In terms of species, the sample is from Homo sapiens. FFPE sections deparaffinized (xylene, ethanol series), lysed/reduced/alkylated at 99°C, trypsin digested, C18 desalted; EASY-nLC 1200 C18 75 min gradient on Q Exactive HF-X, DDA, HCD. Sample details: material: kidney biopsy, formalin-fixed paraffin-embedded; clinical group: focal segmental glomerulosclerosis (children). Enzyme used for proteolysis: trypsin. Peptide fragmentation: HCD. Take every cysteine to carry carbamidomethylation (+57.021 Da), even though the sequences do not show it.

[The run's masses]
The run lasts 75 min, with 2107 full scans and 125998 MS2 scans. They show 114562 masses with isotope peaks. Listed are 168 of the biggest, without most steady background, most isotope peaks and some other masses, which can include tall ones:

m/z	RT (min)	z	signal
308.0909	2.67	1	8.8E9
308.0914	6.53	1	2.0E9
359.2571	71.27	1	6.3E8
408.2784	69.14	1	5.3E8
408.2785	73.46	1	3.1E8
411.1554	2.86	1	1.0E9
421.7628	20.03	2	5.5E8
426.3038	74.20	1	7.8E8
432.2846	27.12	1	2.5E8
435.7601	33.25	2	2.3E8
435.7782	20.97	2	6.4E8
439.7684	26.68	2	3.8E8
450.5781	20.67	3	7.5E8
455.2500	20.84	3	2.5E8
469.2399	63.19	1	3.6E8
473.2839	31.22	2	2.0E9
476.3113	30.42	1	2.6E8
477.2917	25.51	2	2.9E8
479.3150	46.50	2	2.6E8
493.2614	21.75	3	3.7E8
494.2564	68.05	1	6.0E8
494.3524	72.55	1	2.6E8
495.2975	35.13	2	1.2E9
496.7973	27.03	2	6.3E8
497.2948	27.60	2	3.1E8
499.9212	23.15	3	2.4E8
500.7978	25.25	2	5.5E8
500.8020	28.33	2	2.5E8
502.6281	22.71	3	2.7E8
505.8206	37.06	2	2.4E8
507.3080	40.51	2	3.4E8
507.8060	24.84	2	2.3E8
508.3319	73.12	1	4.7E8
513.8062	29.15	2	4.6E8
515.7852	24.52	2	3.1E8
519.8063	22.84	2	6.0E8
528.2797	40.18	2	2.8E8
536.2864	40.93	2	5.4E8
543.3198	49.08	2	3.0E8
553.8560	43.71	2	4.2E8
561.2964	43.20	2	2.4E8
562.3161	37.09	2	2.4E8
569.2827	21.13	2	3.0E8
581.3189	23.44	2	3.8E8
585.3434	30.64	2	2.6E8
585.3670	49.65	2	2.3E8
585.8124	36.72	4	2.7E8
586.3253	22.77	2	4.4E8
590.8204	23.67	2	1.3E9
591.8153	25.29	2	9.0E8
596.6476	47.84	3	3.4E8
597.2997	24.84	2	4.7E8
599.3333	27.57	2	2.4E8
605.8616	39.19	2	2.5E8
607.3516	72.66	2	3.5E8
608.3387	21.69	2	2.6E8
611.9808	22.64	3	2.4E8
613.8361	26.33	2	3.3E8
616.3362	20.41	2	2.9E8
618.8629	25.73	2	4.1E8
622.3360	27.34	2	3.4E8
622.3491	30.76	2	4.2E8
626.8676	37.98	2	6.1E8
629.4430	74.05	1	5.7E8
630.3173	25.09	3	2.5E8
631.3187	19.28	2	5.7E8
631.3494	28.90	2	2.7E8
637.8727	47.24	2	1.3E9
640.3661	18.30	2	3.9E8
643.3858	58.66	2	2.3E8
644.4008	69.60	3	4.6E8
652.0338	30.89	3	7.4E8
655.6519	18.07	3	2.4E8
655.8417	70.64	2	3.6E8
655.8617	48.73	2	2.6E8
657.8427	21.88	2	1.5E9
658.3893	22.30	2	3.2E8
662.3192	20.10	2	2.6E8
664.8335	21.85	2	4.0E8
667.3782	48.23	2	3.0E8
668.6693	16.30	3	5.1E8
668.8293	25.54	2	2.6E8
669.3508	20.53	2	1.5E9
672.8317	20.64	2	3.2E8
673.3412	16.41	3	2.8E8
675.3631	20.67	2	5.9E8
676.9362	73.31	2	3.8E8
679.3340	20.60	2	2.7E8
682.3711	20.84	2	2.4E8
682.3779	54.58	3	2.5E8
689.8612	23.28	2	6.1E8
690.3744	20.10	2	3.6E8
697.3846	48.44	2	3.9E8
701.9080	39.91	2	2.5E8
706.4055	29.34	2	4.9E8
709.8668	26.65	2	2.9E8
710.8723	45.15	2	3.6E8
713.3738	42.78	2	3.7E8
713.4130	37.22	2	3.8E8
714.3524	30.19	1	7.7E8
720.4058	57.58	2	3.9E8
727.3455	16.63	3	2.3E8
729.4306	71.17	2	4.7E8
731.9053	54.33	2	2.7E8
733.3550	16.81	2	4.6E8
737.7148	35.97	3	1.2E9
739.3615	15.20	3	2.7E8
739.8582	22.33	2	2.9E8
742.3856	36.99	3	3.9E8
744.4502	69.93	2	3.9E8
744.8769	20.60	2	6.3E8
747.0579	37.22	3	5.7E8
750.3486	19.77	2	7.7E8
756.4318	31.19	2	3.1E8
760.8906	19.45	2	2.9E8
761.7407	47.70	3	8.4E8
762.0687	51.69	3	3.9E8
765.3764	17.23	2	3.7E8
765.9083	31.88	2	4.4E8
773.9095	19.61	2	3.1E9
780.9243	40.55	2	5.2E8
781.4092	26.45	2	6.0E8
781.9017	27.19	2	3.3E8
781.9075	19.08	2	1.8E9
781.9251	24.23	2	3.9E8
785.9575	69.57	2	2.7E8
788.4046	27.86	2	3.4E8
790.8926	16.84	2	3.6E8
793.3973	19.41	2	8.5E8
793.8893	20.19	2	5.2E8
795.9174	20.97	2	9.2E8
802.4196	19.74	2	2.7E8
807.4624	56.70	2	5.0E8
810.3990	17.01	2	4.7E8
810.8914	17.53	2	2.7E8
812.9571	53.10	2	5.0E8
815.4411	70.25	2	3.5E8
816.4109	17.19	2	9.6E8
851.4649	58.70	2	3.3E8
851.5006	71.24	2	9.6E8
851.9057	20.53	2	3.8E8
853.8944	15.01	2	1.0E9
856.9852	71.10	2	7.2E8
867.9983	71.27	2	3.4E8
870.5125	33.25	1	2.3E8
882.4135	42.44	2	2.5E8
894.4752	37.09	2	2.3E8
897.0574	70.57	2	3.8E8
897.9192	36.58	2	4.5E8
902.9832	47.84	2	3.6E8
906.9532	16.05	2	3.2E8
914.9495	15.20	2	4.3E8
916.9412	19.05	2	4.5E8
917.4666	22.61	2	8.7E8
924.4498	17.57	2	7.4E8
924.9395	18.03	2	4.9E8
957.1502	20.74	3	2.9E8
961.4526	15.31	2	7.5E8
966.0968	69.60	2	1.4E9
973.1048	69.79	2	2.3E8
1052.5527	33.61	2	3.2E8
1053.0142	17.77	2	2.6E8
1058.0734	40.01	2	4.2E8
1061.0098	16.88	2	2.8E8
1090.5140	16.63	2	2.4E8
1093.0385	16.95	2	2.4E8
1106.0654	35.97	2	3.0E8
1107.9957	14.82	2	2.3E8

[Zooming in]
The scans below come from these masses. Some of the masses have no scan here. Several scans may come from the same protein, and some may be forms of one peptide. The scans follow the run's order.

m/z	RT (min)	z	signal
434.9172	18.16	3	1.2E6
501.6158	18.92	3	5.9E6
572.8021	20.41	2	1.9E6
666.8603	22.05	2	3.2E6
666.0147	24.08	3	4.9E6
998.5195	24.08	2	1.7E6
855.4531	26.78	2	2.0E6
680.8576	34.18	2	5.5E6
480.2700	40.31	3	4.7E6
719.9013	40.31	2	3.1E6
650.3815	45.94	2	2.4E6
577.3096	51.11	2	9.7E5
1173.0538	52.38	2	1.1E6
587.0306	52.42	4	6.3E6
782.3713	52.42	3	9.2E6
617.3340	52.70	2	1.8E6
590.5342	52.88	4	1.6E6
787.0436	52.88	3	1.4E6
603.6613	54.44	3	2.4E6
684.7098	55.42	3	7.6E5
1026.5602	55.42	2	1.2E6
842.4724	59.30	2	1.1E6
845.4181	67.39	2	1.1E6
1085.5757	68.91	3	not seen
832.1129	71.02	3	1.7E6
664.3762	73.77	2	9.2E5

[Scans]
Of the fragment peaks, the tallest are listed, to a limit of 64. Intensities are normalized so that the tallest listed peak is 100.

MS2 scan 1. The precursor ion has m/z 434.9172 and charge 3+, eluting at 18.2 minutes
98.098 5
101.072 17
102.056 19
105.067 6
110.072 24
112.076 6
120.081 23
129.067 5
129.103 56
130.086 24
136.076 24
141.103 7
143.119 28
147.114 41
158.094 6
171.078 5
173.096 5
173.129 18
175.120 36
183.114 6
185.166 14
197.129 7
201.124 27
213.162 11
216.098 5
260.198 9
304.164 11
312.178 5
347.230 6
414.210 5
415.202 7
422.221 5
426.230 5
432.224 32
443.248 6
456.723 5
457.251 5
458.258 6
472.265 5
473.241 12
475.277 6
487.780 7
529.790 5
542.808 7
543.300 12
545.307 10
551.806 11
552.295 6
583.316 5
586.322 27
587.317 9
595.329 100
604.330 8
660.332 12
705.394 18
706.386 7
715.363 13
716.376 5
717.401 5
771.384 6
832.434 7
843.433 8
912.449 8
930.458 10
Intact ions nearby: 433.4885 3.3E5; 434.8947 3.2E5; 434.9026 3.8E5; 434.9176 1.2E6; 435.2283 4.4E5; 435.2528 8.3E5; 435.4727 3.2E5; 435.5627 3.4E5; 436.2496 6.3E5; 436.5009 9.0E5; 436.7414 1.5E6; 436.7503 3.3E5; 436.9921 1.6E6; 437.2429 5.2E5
Assigned peaks: y1 = 147.114 | y2 = 260.198 | y3 = 347.230 | y5 = 604.330 | y7 = 832.434 | y8^2 = 487.780 | y9^2 = 551.806 | y10^2 = 595.329 | b2 = 201.124 | b5 = 586.322 | y1-H2O = 129.103 | y1-NH3 = 130.086 | y4-NH3 = 458.258 | y9-H2O^2 = 542.808 | y9-NH3^2 = 543.300 | b2-H2O = 183.114 | a2 = 173.129 | imm(Q) = 101.072 | imm(E) = 102.056
Call: ISQK(me)DIEQSIK - 0.85; ISQKD(me)IEQSIK - 0.05
Source protein: Annexin A4 (ANXA4, P09525)

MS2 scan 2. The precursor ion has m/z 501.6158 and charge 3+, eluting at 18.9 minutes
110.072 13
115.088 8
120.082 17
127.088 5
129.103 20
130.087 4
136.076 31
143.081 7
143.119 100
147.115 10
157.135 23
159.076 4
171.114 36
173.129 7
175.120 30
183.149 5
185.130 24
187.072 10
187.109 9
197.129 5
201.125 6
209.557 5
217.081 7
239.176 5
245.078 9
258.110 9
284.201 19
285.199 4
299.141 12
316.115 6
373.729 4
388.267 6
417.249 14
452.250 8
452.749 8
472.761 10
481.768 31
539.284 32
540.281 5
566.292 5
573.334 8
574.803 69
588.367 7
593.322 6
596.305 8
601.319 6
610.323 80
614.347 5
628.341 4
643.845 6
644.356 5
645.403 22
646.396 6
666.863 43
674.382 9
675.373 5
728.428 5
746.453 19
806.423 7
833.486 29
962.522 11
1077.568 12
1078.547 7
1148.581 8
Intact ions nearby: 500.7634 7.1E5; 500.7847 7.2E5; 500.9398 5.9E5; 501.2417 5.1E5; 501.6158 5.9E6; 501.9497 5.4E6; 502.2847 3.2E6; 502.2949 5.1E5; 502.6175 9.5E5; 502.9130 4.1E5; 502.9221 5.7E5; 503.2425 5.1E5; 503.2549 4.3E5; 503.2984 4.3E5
Assigned peaks: y1 = 175.120 | y3 = 388.267 | y6 = 645.403 | y7 = 746.453 | y7^2 = 373.729 | y8 = 833.486 | y8^2 = 417.249 | y9 = 962.522 | y9^2 = 481.768 | y10 = 1077.568 | y10^2 = 539.284 | y11 = 1148.581 | y11^2 = 574.803 | y12^2 = 610.323 | y13^2 = 666.863 | b2 = 171.114 | b3 = 284.201 | y7-H2O = 728.428 | y9-H2O^2 = 472.761 | y11-NH3^2 = 566.292 | y12-H2O^2 = 601.319 | a2 = 143.119 | internal AA-CO = 115.088 | internal AA = 143.081 | internal LA-CO = 157.135 | internal TG = 159.076 | internal SI-CO = 173.129 | internal LA = 185.130 | internal AD = 187.072 | internal SI = 201.125 | internal ES = 217.081 | internal DE = 245.078 | internal AAD = 258.110 | internal ADE = 316.115
Call: GILAADESTGSIAK(me)R - 0.85; another sequence or form - 0.15
Source protein: Fructose-bisphosphate aldolase A (ALDOA, P04075)

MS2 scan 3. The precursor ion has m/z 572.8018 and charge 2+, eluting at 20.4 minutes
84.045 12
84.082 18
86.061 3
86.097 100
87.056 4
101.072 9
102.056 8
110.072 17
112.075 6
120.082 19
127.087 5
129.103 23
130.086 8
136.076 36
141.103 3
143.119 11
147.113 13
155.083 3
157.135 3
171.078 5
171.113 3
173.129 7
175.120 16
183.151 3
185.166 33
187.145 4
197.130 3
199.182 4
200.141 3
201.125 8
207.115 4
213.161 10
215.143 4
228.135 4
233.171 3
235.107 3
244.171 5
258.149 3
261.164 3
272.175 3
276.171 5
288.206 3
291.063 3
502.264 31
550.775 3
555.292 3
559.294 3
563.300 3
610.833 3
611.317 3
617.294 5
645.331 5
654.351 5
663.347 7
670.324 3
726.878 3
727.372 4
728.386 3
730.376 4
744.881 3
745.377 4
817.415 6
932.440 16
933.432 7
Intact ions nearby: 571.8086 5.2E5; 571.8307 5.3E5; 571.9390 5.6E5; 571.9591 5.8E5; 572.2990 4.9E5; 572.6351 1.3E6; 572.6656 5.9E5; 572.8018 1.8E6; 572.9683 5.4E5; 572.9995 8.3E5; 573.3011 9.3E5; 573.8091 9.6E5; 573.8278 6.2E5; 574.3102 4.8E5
Assigned peaks: y1 = 175.120 | y2 = 276.171 | y4 = 502.264 | y5 = 617.294 | y6 = 730.376 | y7 = 817.415 | y8 = 932.440 | b2 = 213.161 | a2 = 185.166 | internal SL-CO = 173.129 | internal SL = 201.125 | imm(E-H2O) = 84.045 | imm(L/I) = 86.097 | imm(E) = 102.056
Call: LVDSLDPETR - 0.99
Source protein: Mitochondrial intermediate peptidase (MIPEP, Q99797)

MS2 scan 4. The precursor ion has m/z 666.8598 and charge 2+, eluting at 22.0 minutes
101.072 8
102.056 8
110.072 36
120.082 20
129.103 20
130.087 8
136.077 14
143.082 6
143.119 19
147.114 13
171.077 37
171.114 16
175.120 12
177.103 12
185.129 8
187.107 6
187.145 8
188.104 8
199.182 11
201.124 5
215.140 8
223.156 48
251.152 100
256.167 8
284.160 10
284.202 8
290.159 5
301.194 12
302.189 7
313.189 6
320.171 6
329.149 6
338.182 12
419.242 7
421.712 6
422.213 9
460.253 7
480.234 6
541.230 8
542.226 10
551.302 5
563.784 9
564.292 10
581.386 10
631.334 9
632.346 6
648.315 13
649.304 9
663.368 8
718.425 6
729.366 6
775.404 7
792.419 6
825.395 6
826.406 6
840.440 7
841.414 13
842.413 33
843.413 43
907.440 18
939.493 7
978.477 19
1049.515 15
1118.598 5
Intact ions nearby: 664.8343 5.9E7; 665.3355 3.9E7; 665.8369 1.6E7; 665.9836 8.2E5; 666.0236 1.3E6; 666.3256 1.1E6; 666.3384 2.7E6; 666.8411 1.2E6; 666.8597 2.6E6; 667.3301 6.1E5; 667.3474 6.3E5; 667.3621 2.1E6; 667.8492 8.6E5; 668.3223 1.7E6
Compared with scan 2, the neutral mass is about 170.12 Da lighter. The peaks in common include that scan's b2 and b3. Moved by the same mass: that scan's y8 to 663.368 (y7 here), y9 to 792.419 (y8 here), y10 to 907.440 (y9 here), y11 to 978.477 (y10 here).
Assigned peaks: y1 = 147.114 | y7 = 663.368 | y8 = 792.419 | y9 = 907.440 | y10 = 978.477 | y11 = 1049.515 | b2 = 171.114 | b3 = 284.202 | y1-H2O = 129.103 | y1-NH3 = 130.087 | y2-NH3 = 201.124 | a2 = 143.119 | imm(E) = 102.056
Call: GILAADESTGSIAK - 0.99
Source protein: Fructose-bisphosphate aldolase A (ALDOA, P04075)

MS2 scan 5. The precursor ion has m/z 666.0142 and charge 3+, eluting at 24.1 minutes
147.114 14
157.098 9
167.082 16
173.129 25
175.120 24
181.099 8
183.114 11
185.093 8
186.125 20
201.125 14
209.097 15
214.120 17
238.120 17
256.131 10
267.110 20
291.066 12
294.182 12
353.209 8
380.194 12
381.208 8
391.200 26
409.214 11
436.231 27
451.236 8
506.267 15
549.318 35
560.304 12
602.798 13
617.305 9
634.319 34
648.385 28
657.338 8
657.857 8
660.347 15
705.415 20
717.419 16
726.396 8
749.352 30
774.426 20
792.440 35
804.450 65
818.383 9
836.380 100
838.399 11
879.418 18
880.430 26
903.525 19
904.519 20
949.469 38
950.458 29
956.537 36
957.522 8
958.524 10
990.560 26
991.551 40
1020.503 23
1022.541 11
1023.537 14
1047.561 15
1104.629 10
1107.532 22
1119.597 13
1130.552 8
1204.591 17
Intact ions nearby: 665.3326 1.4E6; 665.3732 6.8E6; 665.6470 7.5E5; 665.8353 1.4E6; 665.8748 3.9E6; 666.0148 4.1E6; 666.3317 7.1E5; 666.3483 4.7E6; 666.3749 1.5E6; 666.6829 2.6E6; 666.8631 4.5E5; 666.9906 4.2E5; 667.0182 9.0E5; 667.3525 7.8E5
Assigned peaks: y1 = 175.120 | y4 = 506.267 | y5 = 634.319 | y6 = 749.352 | y7 = 836.380 | y8 = 949.469 | y9 = 1020.503 | y10 = 1107.532 | y11 = 1204.591 | y11^2 = 602.798 | b4 = 436.231 | b5 = 549.318 | b6 = 648.385 | b7 = 705.415 | b7^2 = 353.209 | b8 = 792.440 | b11 = 1047.561 | b8-H2O = 774.426 | b10-H2O = 958.524 | precursor-NH3^3 = 660.347 | internal VG = 157.098 | internal SP-H2O = 167.082 | internal LS-CO = 173.129 | internal LS-H2O = 183.114 | internal SP = 185.093 | internal LS = 201.125 | internal PSA-H2O = 238.120 | internal PSA = 256.131
Call: HANLLVGSPSALSDQTTER - 0.99
Source protein: Aspartate dehydrogenase domain-containing protein (ASPDH, A6ND91)

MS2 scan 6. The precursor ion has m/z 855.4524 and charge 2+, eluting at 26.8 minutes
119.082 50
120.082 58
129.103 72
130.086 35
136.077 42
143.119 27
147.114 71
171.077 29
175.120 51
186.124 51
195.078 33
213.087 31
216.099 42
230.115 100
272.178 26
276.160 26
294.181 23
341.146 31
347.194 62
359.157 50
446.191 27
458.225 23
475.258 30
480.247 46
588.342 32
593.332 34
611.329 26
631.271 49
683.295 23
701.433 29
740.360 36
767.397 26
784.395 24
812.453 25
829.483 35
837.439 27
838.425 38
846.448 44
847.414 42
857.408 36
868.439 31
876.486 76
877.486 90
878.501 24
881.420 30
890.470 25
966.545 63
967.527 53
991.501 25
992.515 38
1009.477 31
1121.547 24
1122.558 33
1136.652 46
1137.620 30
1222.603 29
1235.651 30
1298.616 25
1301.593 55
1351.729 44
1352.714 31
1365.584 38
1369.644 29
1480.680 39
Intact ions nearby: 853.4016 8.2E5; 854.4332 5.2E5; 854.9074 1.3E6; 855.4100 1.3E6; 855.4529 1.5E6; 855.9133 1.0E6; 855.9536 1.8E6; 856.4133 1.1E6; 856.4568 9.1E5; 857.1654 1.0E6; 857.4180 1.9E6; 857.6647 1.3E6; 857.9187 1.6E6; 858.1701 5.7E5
Assigned peaks: y1 = 147.114 | y2 = 276.160 | y3 = 347.194 | y4 = 475.258 | y5 = 588.342 | y6 = 701.433 | y7 = 829.483 | y8 = 966.545 | y10 = 1136.652 | y12 = 1351.729 | b3 = 359.157 | b4 = 446.191 | b6 = 631.271 | b8 = 881.420 | b9 = 1009.477 | b10 = 1122.558 | b11 = 1235.651 | y1-H2O = 129.103 | y1-NH3 = 130.086 | y4-NH3 = 458.225 | y7-NH3 = 812.453 | b2-H2O = 213.087 | b3-H2O = 341.146 | precursor-H2O^2 = 846.448
Call: (ac)-TSQSQGIHQLLQAEK - 0.99
Source protein: V-type proton ATPase subunit G 3 (ATP6V1G3, Q96LB4)

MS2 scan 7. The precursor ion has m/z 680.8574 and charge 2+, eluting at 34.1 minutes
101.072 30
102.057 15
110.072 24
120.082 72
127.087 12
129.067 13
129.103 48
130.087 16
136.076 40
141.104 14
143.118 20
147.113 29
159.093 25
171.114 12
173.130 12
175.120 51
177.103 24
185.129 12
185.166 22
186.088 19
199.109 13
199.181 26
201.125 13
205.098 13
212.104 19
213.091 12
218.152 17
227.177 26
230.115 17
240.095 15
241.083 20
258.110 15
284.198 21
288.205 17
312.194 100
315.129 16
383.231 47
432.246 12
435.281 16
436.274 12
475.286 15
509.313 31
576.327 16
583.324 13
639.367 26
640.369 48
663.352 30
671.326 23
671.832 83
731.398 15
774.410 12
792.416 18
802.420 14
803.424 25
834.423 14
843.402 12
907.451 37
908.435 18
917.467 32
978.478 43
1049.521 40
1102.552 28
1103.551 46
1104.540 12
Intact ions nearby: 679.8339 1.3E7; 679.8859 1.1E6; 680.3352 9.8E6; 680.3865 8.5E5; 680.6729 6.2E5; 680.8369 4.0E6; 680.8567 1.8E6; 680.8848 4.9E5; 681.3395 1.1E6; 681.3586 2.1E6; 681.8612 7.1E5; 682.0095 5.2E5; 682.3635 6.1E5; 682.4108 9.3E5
Against scan 4, the neutral mass is about 28.00 Da heavier. Shared peaks include scan 4's y1, y8, y9, y10 and y11. Shifted by that mass: scan 4's b2 to 199.109, b3 to 312.194.
Assigned peaks: y1 = 147.113 | y2 = 218.152 | y5 = 475.286 | y8 = 792.416 | y9 = 907.451 | y10 = 978.478 | y11 = 1049.521 | b2 = 199.109 | b3 = 312.194 | b4 = 383.231 | y1-H2O = 129.103 | y1-NH3 = 130.087 | y2-NH3 = 201.125 | y8-H2O = 774.410 | a2 = 171.114 | a3 = 284.198 | internal AAD = 258.110 | imm(E) = 102.057
Call: (fo)-GILAADESTGSIAK - 0.90
Source protein: Fructose-bisphosphate aldolase A (ALDOA, P04075)

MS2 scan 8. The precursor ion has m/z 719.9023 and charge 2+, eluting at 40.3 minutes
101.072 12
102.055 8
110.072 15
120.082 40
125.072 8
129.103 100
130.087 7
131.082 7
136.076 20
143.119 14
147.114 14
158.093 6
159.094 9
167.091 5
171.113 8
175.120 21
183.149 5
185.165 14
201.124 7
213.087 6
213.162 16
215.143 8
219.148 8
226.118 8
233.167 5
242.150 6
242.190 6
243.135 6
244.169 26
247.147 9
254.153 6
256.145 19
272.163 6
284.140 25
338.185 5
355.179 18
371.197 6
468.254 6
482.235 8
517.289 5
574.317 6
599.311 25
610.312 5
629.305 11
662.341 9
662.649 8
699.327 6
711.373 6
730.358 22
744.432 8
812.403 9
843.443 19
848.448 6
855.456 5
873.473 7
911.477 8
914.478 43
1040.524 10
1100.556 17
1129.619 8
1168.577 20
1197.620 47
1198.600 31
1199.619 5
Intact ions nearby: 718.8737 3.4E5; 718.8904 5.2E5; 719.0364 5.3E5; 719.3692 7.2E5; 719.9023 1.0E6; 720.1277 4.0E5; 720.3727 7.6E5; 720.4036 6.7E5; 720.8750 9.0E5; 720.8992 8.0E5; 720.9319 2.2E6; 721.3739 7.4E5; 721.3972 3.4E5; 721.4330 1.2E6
Assigned peaks: y1 = 175.120 | y4 = 482.235 | y5 = 629.305 | y6 = 730.358 | y7 = 843.443 | y8 = 914.478 | y9 = 1100.556 | y10 = 1197.620 | y10^2 = 599.311 | b2 = 242.190 | y1-NH3 = 158.093 | internal PWA = 355.179 | imm(F) = 120.082 | imm(Y) = 136.076 | imm(W) = 159.094
Call: LKPWALTFSYGR - 0.98
Source protein: Fructose-bisphosphate aldolase A (ALDOA, P04075)

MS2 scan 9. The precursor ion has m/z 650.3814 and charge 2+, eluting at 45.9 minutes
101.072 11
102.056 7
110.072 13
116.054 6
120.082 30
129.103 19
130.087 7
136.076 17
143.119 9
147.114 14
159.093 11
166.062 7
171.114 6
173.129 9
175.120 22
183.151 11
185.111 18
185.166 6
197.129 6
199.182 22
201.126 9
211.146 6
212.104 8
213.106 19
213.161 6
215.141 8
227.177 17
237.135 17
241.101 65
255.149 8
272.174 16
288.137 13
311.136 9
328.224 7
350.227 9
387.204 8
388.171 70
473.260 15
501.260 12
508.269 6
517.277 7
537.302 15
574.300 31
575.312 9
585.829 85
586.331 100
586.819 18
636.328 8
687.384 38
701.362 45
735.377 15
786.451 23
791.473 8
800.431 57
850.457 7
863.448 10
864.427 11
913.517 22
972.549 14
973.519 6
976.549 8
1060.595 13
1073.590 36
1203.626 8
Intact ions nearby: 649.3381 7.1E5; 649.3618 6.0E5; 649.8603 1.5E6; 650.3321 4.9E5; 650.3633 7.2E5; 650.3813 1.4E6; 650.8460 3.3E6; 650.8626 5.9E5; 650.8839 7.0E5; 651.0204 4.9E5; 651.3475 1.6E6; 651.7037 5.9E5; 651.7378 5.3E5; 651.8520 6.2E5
Assigned peaks: y1 = 175.120 | y2 = 272.174 | y5 = 517.277 | y6 = 574.300 | y7 = 687.384 | y8 = 786.451 | y10 = 1073.590 | b2 = 227.177 | b3 = 328.224 | y2-NH3 = 255.149 | a2 = 199.182 | internal TWV = 387.204 | imm(W) = 159.093
Call: LLTWVIGTGSPR - 0.99
Source protein: Stalled ribosome sensor GCN1 (GCN1, Q92616)

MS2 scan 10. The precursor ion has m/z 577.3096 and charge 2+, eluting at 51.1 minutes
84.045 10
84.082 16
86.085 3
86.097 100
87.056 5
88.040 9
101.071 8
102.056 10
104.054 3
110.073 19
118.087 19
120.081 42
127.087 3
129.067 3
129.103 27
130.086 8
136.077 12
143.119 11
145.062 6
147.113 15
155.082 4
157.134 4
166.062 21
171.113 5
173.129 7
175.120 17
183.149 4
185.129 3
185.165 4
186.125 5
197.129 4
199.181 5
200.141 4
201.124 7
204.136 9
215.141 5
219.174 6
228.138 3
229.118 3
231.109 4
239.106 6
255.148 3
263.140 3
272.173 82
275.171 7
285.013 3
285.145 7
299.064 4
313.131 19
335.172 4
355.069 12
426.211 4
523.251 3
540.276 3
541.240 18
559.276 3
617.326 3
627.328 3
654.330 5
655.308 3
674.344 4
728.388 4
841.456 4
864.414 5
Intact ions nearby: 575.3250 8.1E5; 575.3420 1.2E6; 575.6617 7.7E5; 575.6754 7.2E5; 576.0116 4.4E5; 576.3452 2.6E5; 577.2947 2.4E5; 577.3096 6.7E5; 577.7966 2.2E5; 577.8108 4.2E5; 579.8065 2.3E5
Assigned peaks: y1 = 175.120 | y2 = 272.173 | y6 = 728.388 | b1 = 166.062 | b2 = 313.131 | b3 = 426.211 | b4 = 541.240 | b5 = 654.330 | y2-NH3 = 255.148 | b7-H2O = 864.414 | internal LD-CO = 201.124 | internal LD = 229.118 | imm(L/I) = 86.097 | imm(D) = 88.040 | imm(H) = 110.073 | imm(F) = 120.081
Call: (fo)-HFLDIIDPR - 0.85; another sequence or form - 0.15
Source protein: Sideroflexin-5 (SFXN5, Q8TD22)

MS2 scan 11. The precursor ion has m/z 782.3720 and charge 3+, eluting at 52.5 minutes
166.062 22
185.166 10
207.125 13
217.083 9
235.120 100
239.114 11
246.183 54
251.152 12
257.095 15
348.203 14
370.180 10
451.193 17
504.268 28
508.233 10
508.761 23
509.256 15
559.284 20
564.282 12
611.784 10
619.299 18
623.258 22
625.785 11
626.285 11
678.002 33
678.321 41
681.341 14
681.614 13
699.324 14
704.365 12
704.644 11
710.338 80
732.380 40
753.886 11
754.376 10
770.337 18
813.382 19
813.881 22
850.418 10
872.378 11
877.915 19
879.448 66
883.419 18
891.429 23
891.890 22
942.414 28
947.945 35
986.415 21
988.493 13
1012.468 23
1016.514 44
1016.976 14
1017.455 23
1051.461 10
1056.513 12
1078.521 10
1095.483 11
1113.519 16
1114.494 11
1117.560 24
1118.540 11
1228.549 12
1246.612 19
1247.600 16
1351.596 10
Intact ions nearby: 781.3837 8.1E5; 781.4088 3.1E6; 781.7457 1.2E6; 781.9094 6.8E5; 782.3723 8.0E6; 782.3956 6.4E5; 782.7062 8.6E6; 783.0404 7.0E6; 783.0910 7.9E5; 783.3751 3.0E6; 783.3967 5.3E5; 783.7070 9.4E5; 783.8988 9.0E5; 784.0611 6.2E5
Assigned peaks: y2 = 246.183 | y4 = 504.268 | y5 = 619.299 | y6 = 732.380 | y7 = 879.448 | y8 = 1016.514 | y8^2 = 508.761 | y9 = 1117.560 | y9^2 = 559.284 | y10 = 1246.612 | y12^2 = 753.886 | y14^2 = 891.429 | y15^2 = 947.945 | b2 = 217.083 | b4 = 451.193 | b5 = 564.282 | b8 = 986.415 | b10 = 1228.549 | y17-NH3^2 = 1056.513 | y18-H2O^2 = 1113.519 | internal PHL = 348.203 | internal PHLCDF = 770.337
Call: TDPHLCDFLETHFLDEEVK - 0.99
Source protein: Ferritin light chain (FTL, P02792)

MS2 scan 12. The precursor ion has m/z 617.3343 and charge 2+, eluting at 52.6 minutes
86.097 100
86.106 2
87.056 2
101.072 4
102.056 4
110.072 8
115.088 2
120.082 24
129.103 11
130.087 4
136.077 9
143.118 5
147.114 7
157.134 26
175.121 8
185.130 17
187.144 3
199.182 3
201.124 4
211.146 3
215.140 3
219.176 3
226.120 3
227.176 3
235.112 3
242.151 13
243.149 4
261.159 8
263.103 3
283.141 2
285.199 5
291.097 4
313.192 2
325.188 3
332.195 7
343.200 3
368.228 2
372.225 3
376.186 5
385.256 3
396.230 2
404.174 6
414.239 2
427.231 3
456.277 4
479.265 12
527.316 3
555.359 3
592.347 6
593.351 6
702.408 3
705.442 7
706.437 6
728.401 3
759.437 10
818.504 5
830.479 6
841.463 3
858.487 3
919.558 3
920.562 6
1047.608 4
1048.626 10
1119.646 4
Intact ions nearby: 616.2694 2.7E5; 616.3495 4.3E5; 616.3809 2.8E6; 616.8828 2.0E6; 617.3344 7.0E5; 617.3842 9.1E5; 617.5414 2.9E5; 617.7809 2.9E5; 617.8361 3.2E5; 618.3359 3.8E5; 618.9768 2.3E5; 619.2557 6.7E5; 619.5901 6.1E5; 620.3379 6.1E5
Assigned peaks: y1 = 147.114 | y8 = 702.408 | y9 = 759.437 | y10 = 830.479 | b2 = 291.097 | b3 = 404.174 | y1-H2O = 129.103 | y1-NH3 = 130.087 | y8-NH3^2 = 343.200 | a2 = 263.103 | a3 = 376.186 | internal LAG = 242.151 | internal FLA = 332.195 | imm(L/I) = 86.097 | imm(F) = 120.082
Call: (fo)-DFLAGGVAAAVSK - 0.40; another sequence or form - 0.60
Source protein: ADP/ATP translocase 1 (SLC25A4, P12235), if the peptide is right

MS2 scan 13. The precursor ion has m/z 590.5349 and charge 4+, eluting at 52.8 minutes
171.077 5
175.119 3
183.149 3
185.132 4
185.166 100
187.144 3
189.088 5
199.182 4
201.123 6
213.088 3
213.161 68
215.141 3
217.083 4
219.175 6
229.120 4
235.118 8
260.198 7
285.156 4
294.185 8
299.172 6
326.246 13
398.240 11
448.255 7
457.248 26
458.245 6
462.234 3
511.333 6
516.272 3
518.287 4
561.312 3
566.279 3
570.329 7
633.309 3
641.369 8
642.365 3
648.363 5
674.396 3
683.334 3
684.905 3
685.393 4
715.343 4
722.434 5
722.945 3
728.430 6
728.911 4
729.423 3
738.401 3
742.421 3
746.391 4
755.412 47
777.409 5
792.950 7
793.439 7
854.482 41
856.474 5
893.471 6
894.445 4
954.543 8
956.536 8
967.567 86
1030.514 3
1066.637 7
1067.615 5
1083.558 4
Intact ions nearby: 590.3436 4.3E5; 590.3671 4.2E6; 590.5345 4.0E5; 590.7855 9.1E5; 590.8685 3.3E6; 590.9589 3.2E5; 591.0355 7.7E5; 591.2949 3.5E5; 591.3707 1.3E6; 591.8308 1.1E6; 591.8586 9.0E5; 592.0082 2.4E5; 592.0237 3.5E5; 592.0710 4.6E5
Assigned peaks: y2 = 260.198 | y4 = 518.287 | y5 = 633.309 | y6 = 746.391 | y7 = 893.471 | y8 = 1030.514 | y9^2 = 566.279 | b2 = 217.083 | a2 = 189.088
Call: TDPHLCDFLETHFLDEEVK(me) - 0.20; TDPHLCDFLETHFLDE(me)EVK - 0.05; TDPHLCDFLETHFLDEE(me)VK - 0.05; another sequence or form - 0.70
Source protein: Ferritin light chain (FTL, P02792), if the peptide is right

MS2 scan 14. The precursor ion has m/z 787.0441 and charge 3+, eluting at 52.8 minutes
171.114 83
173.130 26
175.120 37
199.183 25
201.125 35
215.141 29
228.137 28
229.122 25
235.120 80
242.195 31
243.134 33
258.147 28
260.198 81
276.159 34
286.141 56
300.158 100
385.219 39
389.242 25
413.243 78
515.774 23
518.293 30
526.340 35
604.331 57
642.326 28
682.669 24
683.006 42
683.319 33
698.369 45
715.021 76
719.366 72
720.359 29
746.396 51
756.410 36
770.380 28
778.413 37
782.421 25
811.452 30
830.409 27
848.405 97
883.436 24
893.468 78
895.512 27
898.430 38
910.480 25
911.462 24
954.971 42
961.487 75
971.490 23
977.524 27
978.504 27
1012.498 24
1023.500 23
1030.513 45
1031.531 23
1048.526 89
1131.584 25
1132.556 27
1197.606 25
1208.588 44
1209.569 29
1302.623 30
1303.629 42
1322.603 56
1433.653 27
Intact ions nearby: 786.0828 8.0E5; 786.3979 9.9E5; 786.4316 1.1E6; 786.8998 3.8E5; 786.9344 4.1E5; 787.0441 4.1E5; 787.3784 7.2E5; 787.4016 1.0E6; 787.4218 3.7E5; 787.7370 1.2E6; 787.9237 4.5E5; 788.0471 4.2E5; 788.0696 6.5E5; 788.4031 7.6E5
Assigned peaks: y2 = 260.198 | y3 = 389.242 | y4 = 518.293 | y6 = 746.396 | y7 = 893.468 | y8 = 1030.513 | y8^2 = 515.774 | y9 = 1131.584 | y14^2 = 898.430 | y15^2 = 954.971 | y16^2 = 1023.500 | y16^3 = 682.669 | y8-H2O = 1012.498 | a3 = 286.141 | y16^3 M+1 = 683.006
Call: TDPHLCDFLETHFLDEEVK(me) - 0.30; TDPHLCDFLETHFLDEE(me)VK - 0.05; another sequence or form - 0.65
Source protein: Ferritin light chain (FTL, P02792), if the peptide is right

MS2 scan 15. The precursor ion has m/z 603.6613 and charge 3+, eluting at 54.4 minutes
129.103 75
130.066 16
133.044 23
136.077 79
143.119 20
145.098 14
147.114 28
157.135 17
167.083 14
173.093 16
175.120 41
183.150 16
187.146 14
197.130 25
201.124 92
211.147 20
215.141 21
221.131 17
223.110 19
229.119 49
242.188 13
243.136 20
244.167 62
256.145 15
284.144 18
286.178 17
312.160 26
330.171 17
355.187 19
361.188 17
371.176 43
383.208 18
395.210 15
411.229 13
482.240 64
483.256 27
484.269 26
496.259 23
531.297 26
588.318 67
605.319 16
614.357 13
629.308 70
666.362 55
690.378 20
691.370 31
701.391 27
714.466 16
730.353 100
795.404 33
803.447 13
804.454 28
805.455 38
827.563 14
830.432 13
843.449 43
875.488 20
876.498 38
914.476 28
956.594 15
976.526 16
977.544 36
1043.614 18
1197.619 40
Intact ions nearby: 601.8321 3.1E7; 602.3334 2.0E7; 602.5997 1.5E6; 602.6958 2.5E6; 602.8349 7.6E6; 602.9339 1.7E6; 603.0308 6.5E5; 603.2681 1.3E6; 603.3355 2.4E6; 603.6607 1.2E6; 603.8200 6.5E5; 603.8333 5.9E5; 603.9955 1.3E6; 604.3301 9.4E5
Compared with scan 8, the neutral mass is about 370.17 Da heavier. Recurring here: scan 8's y1, y4, y5, y6, y7, y8 and y10.
Assigned peaks: y1 = 175.120 | y3 = 395.210 | y4 = 482.240 | y5 = 629.308 | y6 = 730.353 | y7 = 843.449 | y8 = 914.476 | y10 = 1197.619 | b3 = 371.176 | b4 = 484.269 | b9-H2O^2 = 531.297 | a1 = 133.044 | internal ALT = 286.178 | imm(Y) = 136.077
Call: CPLLKPWALTFSYGR - 0.99
Source protein: Fructose-bisphosphate aldolase A (ALDOA, P04075)

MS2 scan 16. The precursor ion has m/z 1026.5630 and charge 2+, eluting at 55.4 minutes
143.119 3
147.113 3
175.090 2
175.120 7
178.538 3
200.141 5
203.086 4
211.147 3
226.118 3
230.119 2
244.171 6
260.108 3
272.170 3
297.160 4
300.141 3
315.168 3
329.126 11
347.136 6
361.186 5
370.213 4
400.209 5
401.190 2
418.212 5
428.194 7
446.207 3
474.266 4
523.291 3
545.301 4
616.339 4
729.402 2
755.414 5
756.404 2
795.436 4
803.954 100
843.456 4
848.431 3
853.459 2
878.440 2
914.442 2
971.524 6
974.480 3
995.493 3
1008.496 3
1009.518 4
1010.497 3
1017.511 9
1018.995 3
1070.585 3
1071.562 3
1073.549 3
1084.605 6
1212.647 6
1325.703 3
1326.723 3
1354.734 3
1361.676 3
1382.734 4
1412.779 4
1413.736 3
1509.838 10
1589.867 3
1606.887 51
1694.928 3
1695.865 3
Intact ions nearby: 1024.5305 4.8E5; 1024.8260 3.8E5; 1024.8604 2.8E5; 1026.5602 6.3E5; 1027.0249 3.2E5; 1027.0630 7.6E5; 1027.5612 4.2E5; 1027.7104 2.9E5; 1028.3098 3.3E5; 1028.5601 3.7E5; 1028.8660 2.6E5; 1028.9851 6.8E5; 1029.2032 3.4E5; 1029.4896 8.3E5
Assigned peaks: y1 = 175.120 | y3 = 361.186 | y4 = 474.266 | y5 = 545.301 | y6 = 616.339 | y8 = 843.456 | y9 = 971.524 | y10 = 1084.605 | y11 = 1212.647 | y13 = 1412.779 | y14 = 1509.838 | y14^2 = 755.414 | y15 = 1606.887 | y15^2 = 803.954 | b2 = 203.086 | b3 = 260.108 | b4 = 347.136 | b5 = 446.207 | y15-NH3 = 1589.867 | y15-NH3^2 = 795.436 | b4-H2O = 329.126 | b5-H2O = 428.194 | a2 = 175.090 | a5 = 418.212
Call: MAGSVPPSLQLQNLAALGER - 0.99
Source protein: Aspartate dehydrogenase domain-containing protein (ASPDH, A6ND91)

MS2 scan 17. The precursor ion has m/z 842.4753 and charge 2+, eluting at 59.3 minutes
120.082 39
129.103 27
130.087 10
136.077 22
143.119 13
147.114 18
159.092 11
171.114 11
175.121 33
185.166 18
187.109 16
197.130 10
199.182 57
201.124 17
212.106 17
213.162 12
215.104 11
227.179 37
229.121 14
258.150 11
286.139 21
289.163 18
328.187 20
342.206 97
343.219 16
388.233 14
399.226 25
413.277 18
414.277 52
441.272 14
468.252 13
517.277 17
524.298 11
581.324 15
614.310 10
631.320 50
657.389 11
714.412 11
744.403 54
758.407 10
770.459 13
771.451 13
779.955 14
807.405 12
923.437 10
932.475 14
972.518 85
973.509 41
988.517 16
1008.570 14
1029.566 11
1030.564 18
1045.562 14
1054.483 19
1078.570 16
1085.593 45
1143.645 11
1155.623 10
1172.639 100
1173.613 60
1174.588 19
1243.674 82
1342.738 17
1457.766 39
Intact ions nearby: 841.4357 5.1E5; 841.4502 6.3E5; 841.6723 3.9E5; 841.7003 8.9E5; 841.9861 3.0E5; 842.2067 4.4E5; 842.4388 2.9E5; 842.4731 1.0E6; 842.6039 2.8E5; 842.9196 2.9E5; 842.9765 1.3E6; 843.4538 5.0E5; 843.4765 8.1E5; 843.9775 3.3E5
Assigned peaks: y1 = 175.121 | y2 = 289.163 | y3 = 388.233 | y4 = 517.277 | y5 = 631.320 | y6 = 744.403 | y8 = 972.518 | y9 = 1085.593 | y10 = 1172.639 | y11 = 1243.674 | y12 = 1342.738 | y13 = 1457.766 | b2 = 227.179 | b3 = 342.206 | b4 = 441.272 | a2 = 199.182 | a4 = 413.277 | internal VA-CO = 143.119 | internal VA = 171.114 | internal VL-CO = 185.166 | internal DV-CO = 187.109 | internal SL = 201.124 | internal VL = 213.162 | internal DV = 215.104 | internal LD = 229.121 | internal DVA = 286.139 | internal LDV = 328.187 | internal LDVA = 399.226
Call: ILDVASLEVLNEVNR - 0.99
Source protein: Stalled ribosome sensor GCN1 (GCN1, Q92616)

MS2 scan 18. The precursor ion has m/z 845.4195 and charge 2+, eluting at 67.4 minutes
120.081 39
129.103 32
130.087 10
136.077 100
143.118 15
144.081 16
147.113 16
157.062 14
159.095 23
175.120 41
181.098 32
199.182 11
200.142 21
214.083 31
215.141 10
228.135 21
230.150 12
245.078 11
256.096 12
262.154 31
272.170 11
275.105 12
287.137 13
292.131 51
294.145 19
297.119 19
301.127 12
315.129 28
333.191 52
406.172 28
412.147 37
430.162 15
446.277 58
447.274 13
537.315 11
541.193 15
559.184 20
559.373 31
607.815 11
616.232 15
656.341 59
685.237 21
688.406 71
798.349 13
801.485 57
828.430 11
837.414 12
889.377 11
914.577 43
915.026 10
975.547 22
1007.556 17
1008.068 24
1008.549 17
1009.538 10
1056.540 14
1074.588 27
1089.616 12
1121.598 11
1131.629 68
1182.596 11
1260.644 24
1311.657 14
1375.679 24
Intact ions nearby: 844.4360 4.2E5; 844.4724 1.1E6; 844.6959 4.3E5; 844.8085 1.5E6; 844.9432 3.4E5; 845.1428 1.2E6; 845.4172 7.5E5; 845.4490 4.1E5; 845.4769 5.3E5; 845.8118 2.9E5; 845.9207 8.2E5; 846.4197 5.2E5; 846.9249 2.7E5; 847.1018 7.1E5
Assigned peaks: y1 = 175.120 | y2 = 262.154 | y3 = 333.191 | y4 = 446.277 | y6 = 688.406 | y7 = 801.485 | y8 = 914.577 | y9 = 1074.588 | y10 = 1131.629 | y11 = 1260.644 | y12 = 1375.679 | b2 = 157.062 | b3 = 214.083 | b4 = 315.129 | b5 = 430.162 | b7 = 616.232 | b4-H2O = 297.119 | b5-H2O = 412.147 | b6-H2O = 541.193 | a4 = 287.137 | internal DE = 245.078
Call: (fo)-GAGTDEGCLIEILASR - 0.85; another sequence or form - 0.15
Source protein: Annexin A4 (ANXA4, P09525)

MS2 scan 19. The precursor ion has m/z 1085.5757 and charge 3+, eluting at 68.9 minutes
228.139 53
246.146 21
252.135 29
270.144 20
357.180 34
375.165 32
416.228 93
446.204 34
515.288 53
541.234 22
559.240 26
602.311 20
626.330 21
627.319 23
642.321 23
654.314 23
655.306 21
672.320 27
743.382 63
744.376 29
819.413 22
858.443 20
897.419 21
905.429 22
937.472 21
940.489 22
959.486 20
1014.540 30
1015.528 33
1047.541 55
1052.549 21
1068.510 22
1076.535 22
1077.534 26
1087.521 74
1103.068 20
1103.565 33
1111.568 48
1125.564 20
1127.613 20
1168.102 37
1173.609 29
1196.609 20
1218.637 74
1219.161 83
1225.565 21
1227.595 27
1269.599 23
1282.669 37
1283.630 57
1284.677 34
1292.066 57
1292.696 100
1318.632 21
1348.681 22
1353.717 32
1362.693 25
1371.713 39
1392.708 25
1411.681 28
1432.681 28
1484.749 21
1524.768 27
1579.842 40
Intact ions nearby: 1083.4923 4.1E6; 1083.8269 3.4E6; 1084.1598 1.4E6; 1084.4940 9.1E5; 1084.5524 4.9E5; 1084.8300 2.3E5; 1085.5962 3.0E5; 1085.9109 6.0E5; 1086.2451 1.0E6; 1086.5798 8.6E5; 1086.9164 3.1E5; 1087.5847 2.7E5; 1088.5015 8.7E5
Assigned peaks: y4 = 416.228 | y9 = 937.472 | y11 = 1125.564 | y12 = 1196.609 | y13 = 1283.630 | y13^2 = 642.321 | y14 = 1411.681 | y15 = 1524.768 | y20^2 = 1047.541 | y21^2 = 1111.568 | y22^2 = 1168.102 | y23^2 = 1218.637 | b3 = 357.180 | b5 = 559.240 | b6 = 672.320 | y21-NH3^2 = 1103.068 | b5-H2O = 541.234 | b6-H2O = 654.314 | b9-H2O = 1015.528 | y21-NH3^2 M+1 = 1103.565
Call: NLEDSLFTLQSQLQLLQSASTGAQHKPSGR - 0.90
Source protein: Paralemmin-3 (PALM3, A6NDB9)

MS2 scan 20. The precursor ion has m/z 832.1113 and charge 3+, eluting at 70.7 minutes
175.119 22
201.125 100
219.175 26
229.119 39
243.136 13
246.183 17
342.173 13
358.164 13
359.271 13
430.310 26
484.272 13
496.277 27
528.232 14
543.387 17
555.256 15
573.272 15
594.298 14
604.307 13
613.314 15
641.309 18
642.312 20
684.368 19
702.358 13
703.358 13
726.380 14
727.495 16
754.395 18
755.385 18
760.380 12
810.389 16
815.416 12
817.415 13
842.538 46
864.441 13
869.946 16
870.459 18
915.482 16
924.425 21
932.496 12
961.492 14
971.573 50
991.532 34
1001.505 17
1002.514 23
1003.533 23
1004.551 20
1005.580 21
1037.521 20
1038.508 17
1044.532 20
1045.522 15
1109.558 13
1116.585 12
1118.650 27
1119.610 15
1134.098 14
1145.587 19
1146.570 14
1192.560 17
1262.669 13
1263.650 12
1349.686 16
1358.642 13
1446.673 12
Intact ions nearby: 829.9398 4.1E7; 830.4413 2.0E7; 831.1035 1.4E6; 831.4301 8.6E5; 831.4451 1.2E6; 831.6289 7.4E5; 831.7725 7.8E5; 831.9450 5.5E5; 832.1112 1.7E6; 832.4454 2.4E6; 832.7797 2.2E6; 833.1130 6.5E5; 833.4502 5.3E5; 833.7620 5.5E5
Assigned peaks: y2 = 246.183 | y3 = 359.271 | y4 = 430.310 | y5 = 543.387 | y7 = 727.495 | y8 = 842.538 | y9 = 971.573 | y10 = 1118.650 | b2 = 229.119 | b3 = 358.164 | b8 = 915.482 | b9 = 1044.532 | b10 = 1145.587 | b13-H2O = 1358.642 | a2 = 201.125
Call: DIEQSIK(me)SETSGSFEDALLAIVK - 0.75; DIEQSIKSE(me)TSGSFEDALLAIVK - 0.10; another sequence or form - 0.15
Source protein: Annexin A4 (ANXA4, P09525), if the peptide is right

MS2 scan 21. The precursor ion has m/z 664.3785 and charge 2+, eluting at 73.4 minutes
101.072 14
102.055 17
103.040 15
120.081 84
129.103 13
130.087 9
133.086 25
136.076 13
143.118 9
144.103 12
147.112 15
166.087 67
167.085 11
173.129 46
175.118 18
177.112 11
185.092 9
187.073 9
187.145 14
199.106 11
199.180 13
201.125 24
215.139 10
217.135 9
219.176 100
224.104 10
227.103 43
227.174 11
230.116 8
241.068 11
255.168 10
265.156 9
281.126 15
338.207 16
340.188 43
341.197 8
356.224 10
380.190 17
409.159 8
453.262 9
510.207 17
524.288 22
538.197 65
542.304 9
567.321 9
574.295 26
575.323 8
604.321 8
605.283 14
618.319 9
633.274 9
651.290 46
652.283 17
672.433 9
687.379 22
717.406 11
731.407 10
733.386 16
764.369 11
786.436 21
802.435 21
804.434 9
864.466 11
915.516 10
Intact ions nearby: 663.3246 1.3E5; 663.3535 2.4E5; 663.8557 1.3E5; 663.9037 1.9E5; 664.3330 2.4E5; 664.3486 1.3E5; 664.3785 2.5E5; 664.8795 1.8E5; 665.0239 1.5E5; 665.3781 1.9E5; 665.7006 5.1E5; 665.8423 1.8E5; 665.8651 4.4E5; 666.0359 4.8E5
Assigned peaks: y1 = 175.118 | y6 = 574.295 | y7 = 687.379 | y8 = 786.436 | b2 = 255.168 | b3 = 356.224 | b4 = 542.304 | y3-H2O = 341.197 | b3-H2O = 338.207 | b4-H2O = 524.288 | a2 = 227.174
Call: (fo)-LLTWVIGTGSPR - 0.40; another sequence or form - 0.60
Source protein: Stalled ribosome sensor GCN1 (GCN1, Q92616), if the peptide is right

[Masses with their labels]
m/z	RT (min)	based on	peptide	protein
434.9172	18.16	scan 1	ISQK(me)DIEQSIK (site uncertain)	ANXA4
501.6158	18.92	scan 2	GILAADESTGSIAK(me)R	ALDOA
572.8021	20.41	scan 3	LVDSLDPETR	MIPEP
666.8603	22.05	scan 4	GILAADESTGSIAK	ALDOA
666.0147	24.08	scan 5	HANLLVGSPSALSDQTTER	ASPDH
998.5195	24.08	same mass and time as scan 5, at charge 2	HANLLVGSPSALSDQTTER	ASPDH
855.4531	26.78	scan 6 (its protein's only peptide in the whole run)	(ac)-TSQSQGIHQLLQAEK	ATP6V1G3 (rests on one peptide)
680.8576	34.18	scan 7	(fo)-GILAADESTGSIAK	ALDOA
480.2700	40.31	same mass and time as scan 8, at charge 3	LKPWALTFSYGR	ALDOA
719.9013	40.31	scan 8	LKPWALTFSYGR	ALDOA
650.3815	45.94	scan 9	LLTWVIGTGSPR	GCN1
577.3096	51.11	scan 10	(fo)-HFLDIIDPR	SFXN5
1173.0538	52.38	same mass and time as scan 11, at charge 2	TDPHLCDFLETHFLDEEVK	FTL
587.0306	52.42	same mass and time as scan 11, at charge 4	TDPHLCDFLETHFLDEEVK	FTL
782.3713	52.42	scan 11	TDPHLCDFLETHFLDEEVK	FTL
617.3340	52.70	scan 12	(fo)-DFLAGGVAAAVSK (only a guess)	SLC25A4, if the peptide is right
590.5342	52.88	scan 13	TDPHLCDFLETHFLDEEVK(me) (only a guess)	FTL, if the peptide is right
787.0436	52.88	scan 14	TDPHLCDFLETHFLDEEVK(me) (only a guess)	FTL, if the peptide is right
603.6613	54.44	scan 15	CPLLKPWALTFSYGR	ALDOA
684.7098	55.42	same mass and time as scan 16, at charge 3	MAGSVPPSLQLQNLAALGER	ASPDH
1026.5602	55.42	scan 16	MAGSVPPSLQLQNLAALGER	ASPDH
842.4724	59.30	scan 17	ILDVASLEVLNEVNR	GCN1
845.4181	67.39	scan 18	(fo)-GAGTDEGCLIEILASR	ANXA4
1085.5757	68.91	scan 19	NLEDSLFTLQSQLQLLQSASTGAQHKPSGR	PALM3
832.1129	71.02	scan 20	DIEQSIK(me)SETSGSFEDALLAIVK (uncertain)	ANXA4, if the peptide is right
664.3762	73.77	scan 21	(fo)-LLTWVIGTGSPR (only a guess)	GCN1, if the peptide is right

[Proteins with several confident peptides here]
- Scans 1 and 18: 2 peptides of Annexin A4 (ANXA4, P09525). These scans cover residues 101-116 and 215-225 of its 319 residues. Scan 20 may belong here too.
- Scans 2, 4, 7, 8 and 15: 4 peptides of Fructose-bisphosphate aldolase A (ALDOA, P04075). These scans cover residues 29-43 and 290-304 of its 364 residues.
- Scans 5 and 16: 2 peptides of Aspartate dehydrogenase domain-containing protein (ASPDH, A6ND91). These scans cover residues 47-66 and 90-108 of its 283 residues.
- Scans 9 and 17: 2 peptides of Stalled ribosome sensor GCN1 (GCN1, Q92616). These scans cover residues 1043-1054 and 2635-2649 of its 2671 residues. Scan 21 may belong here too.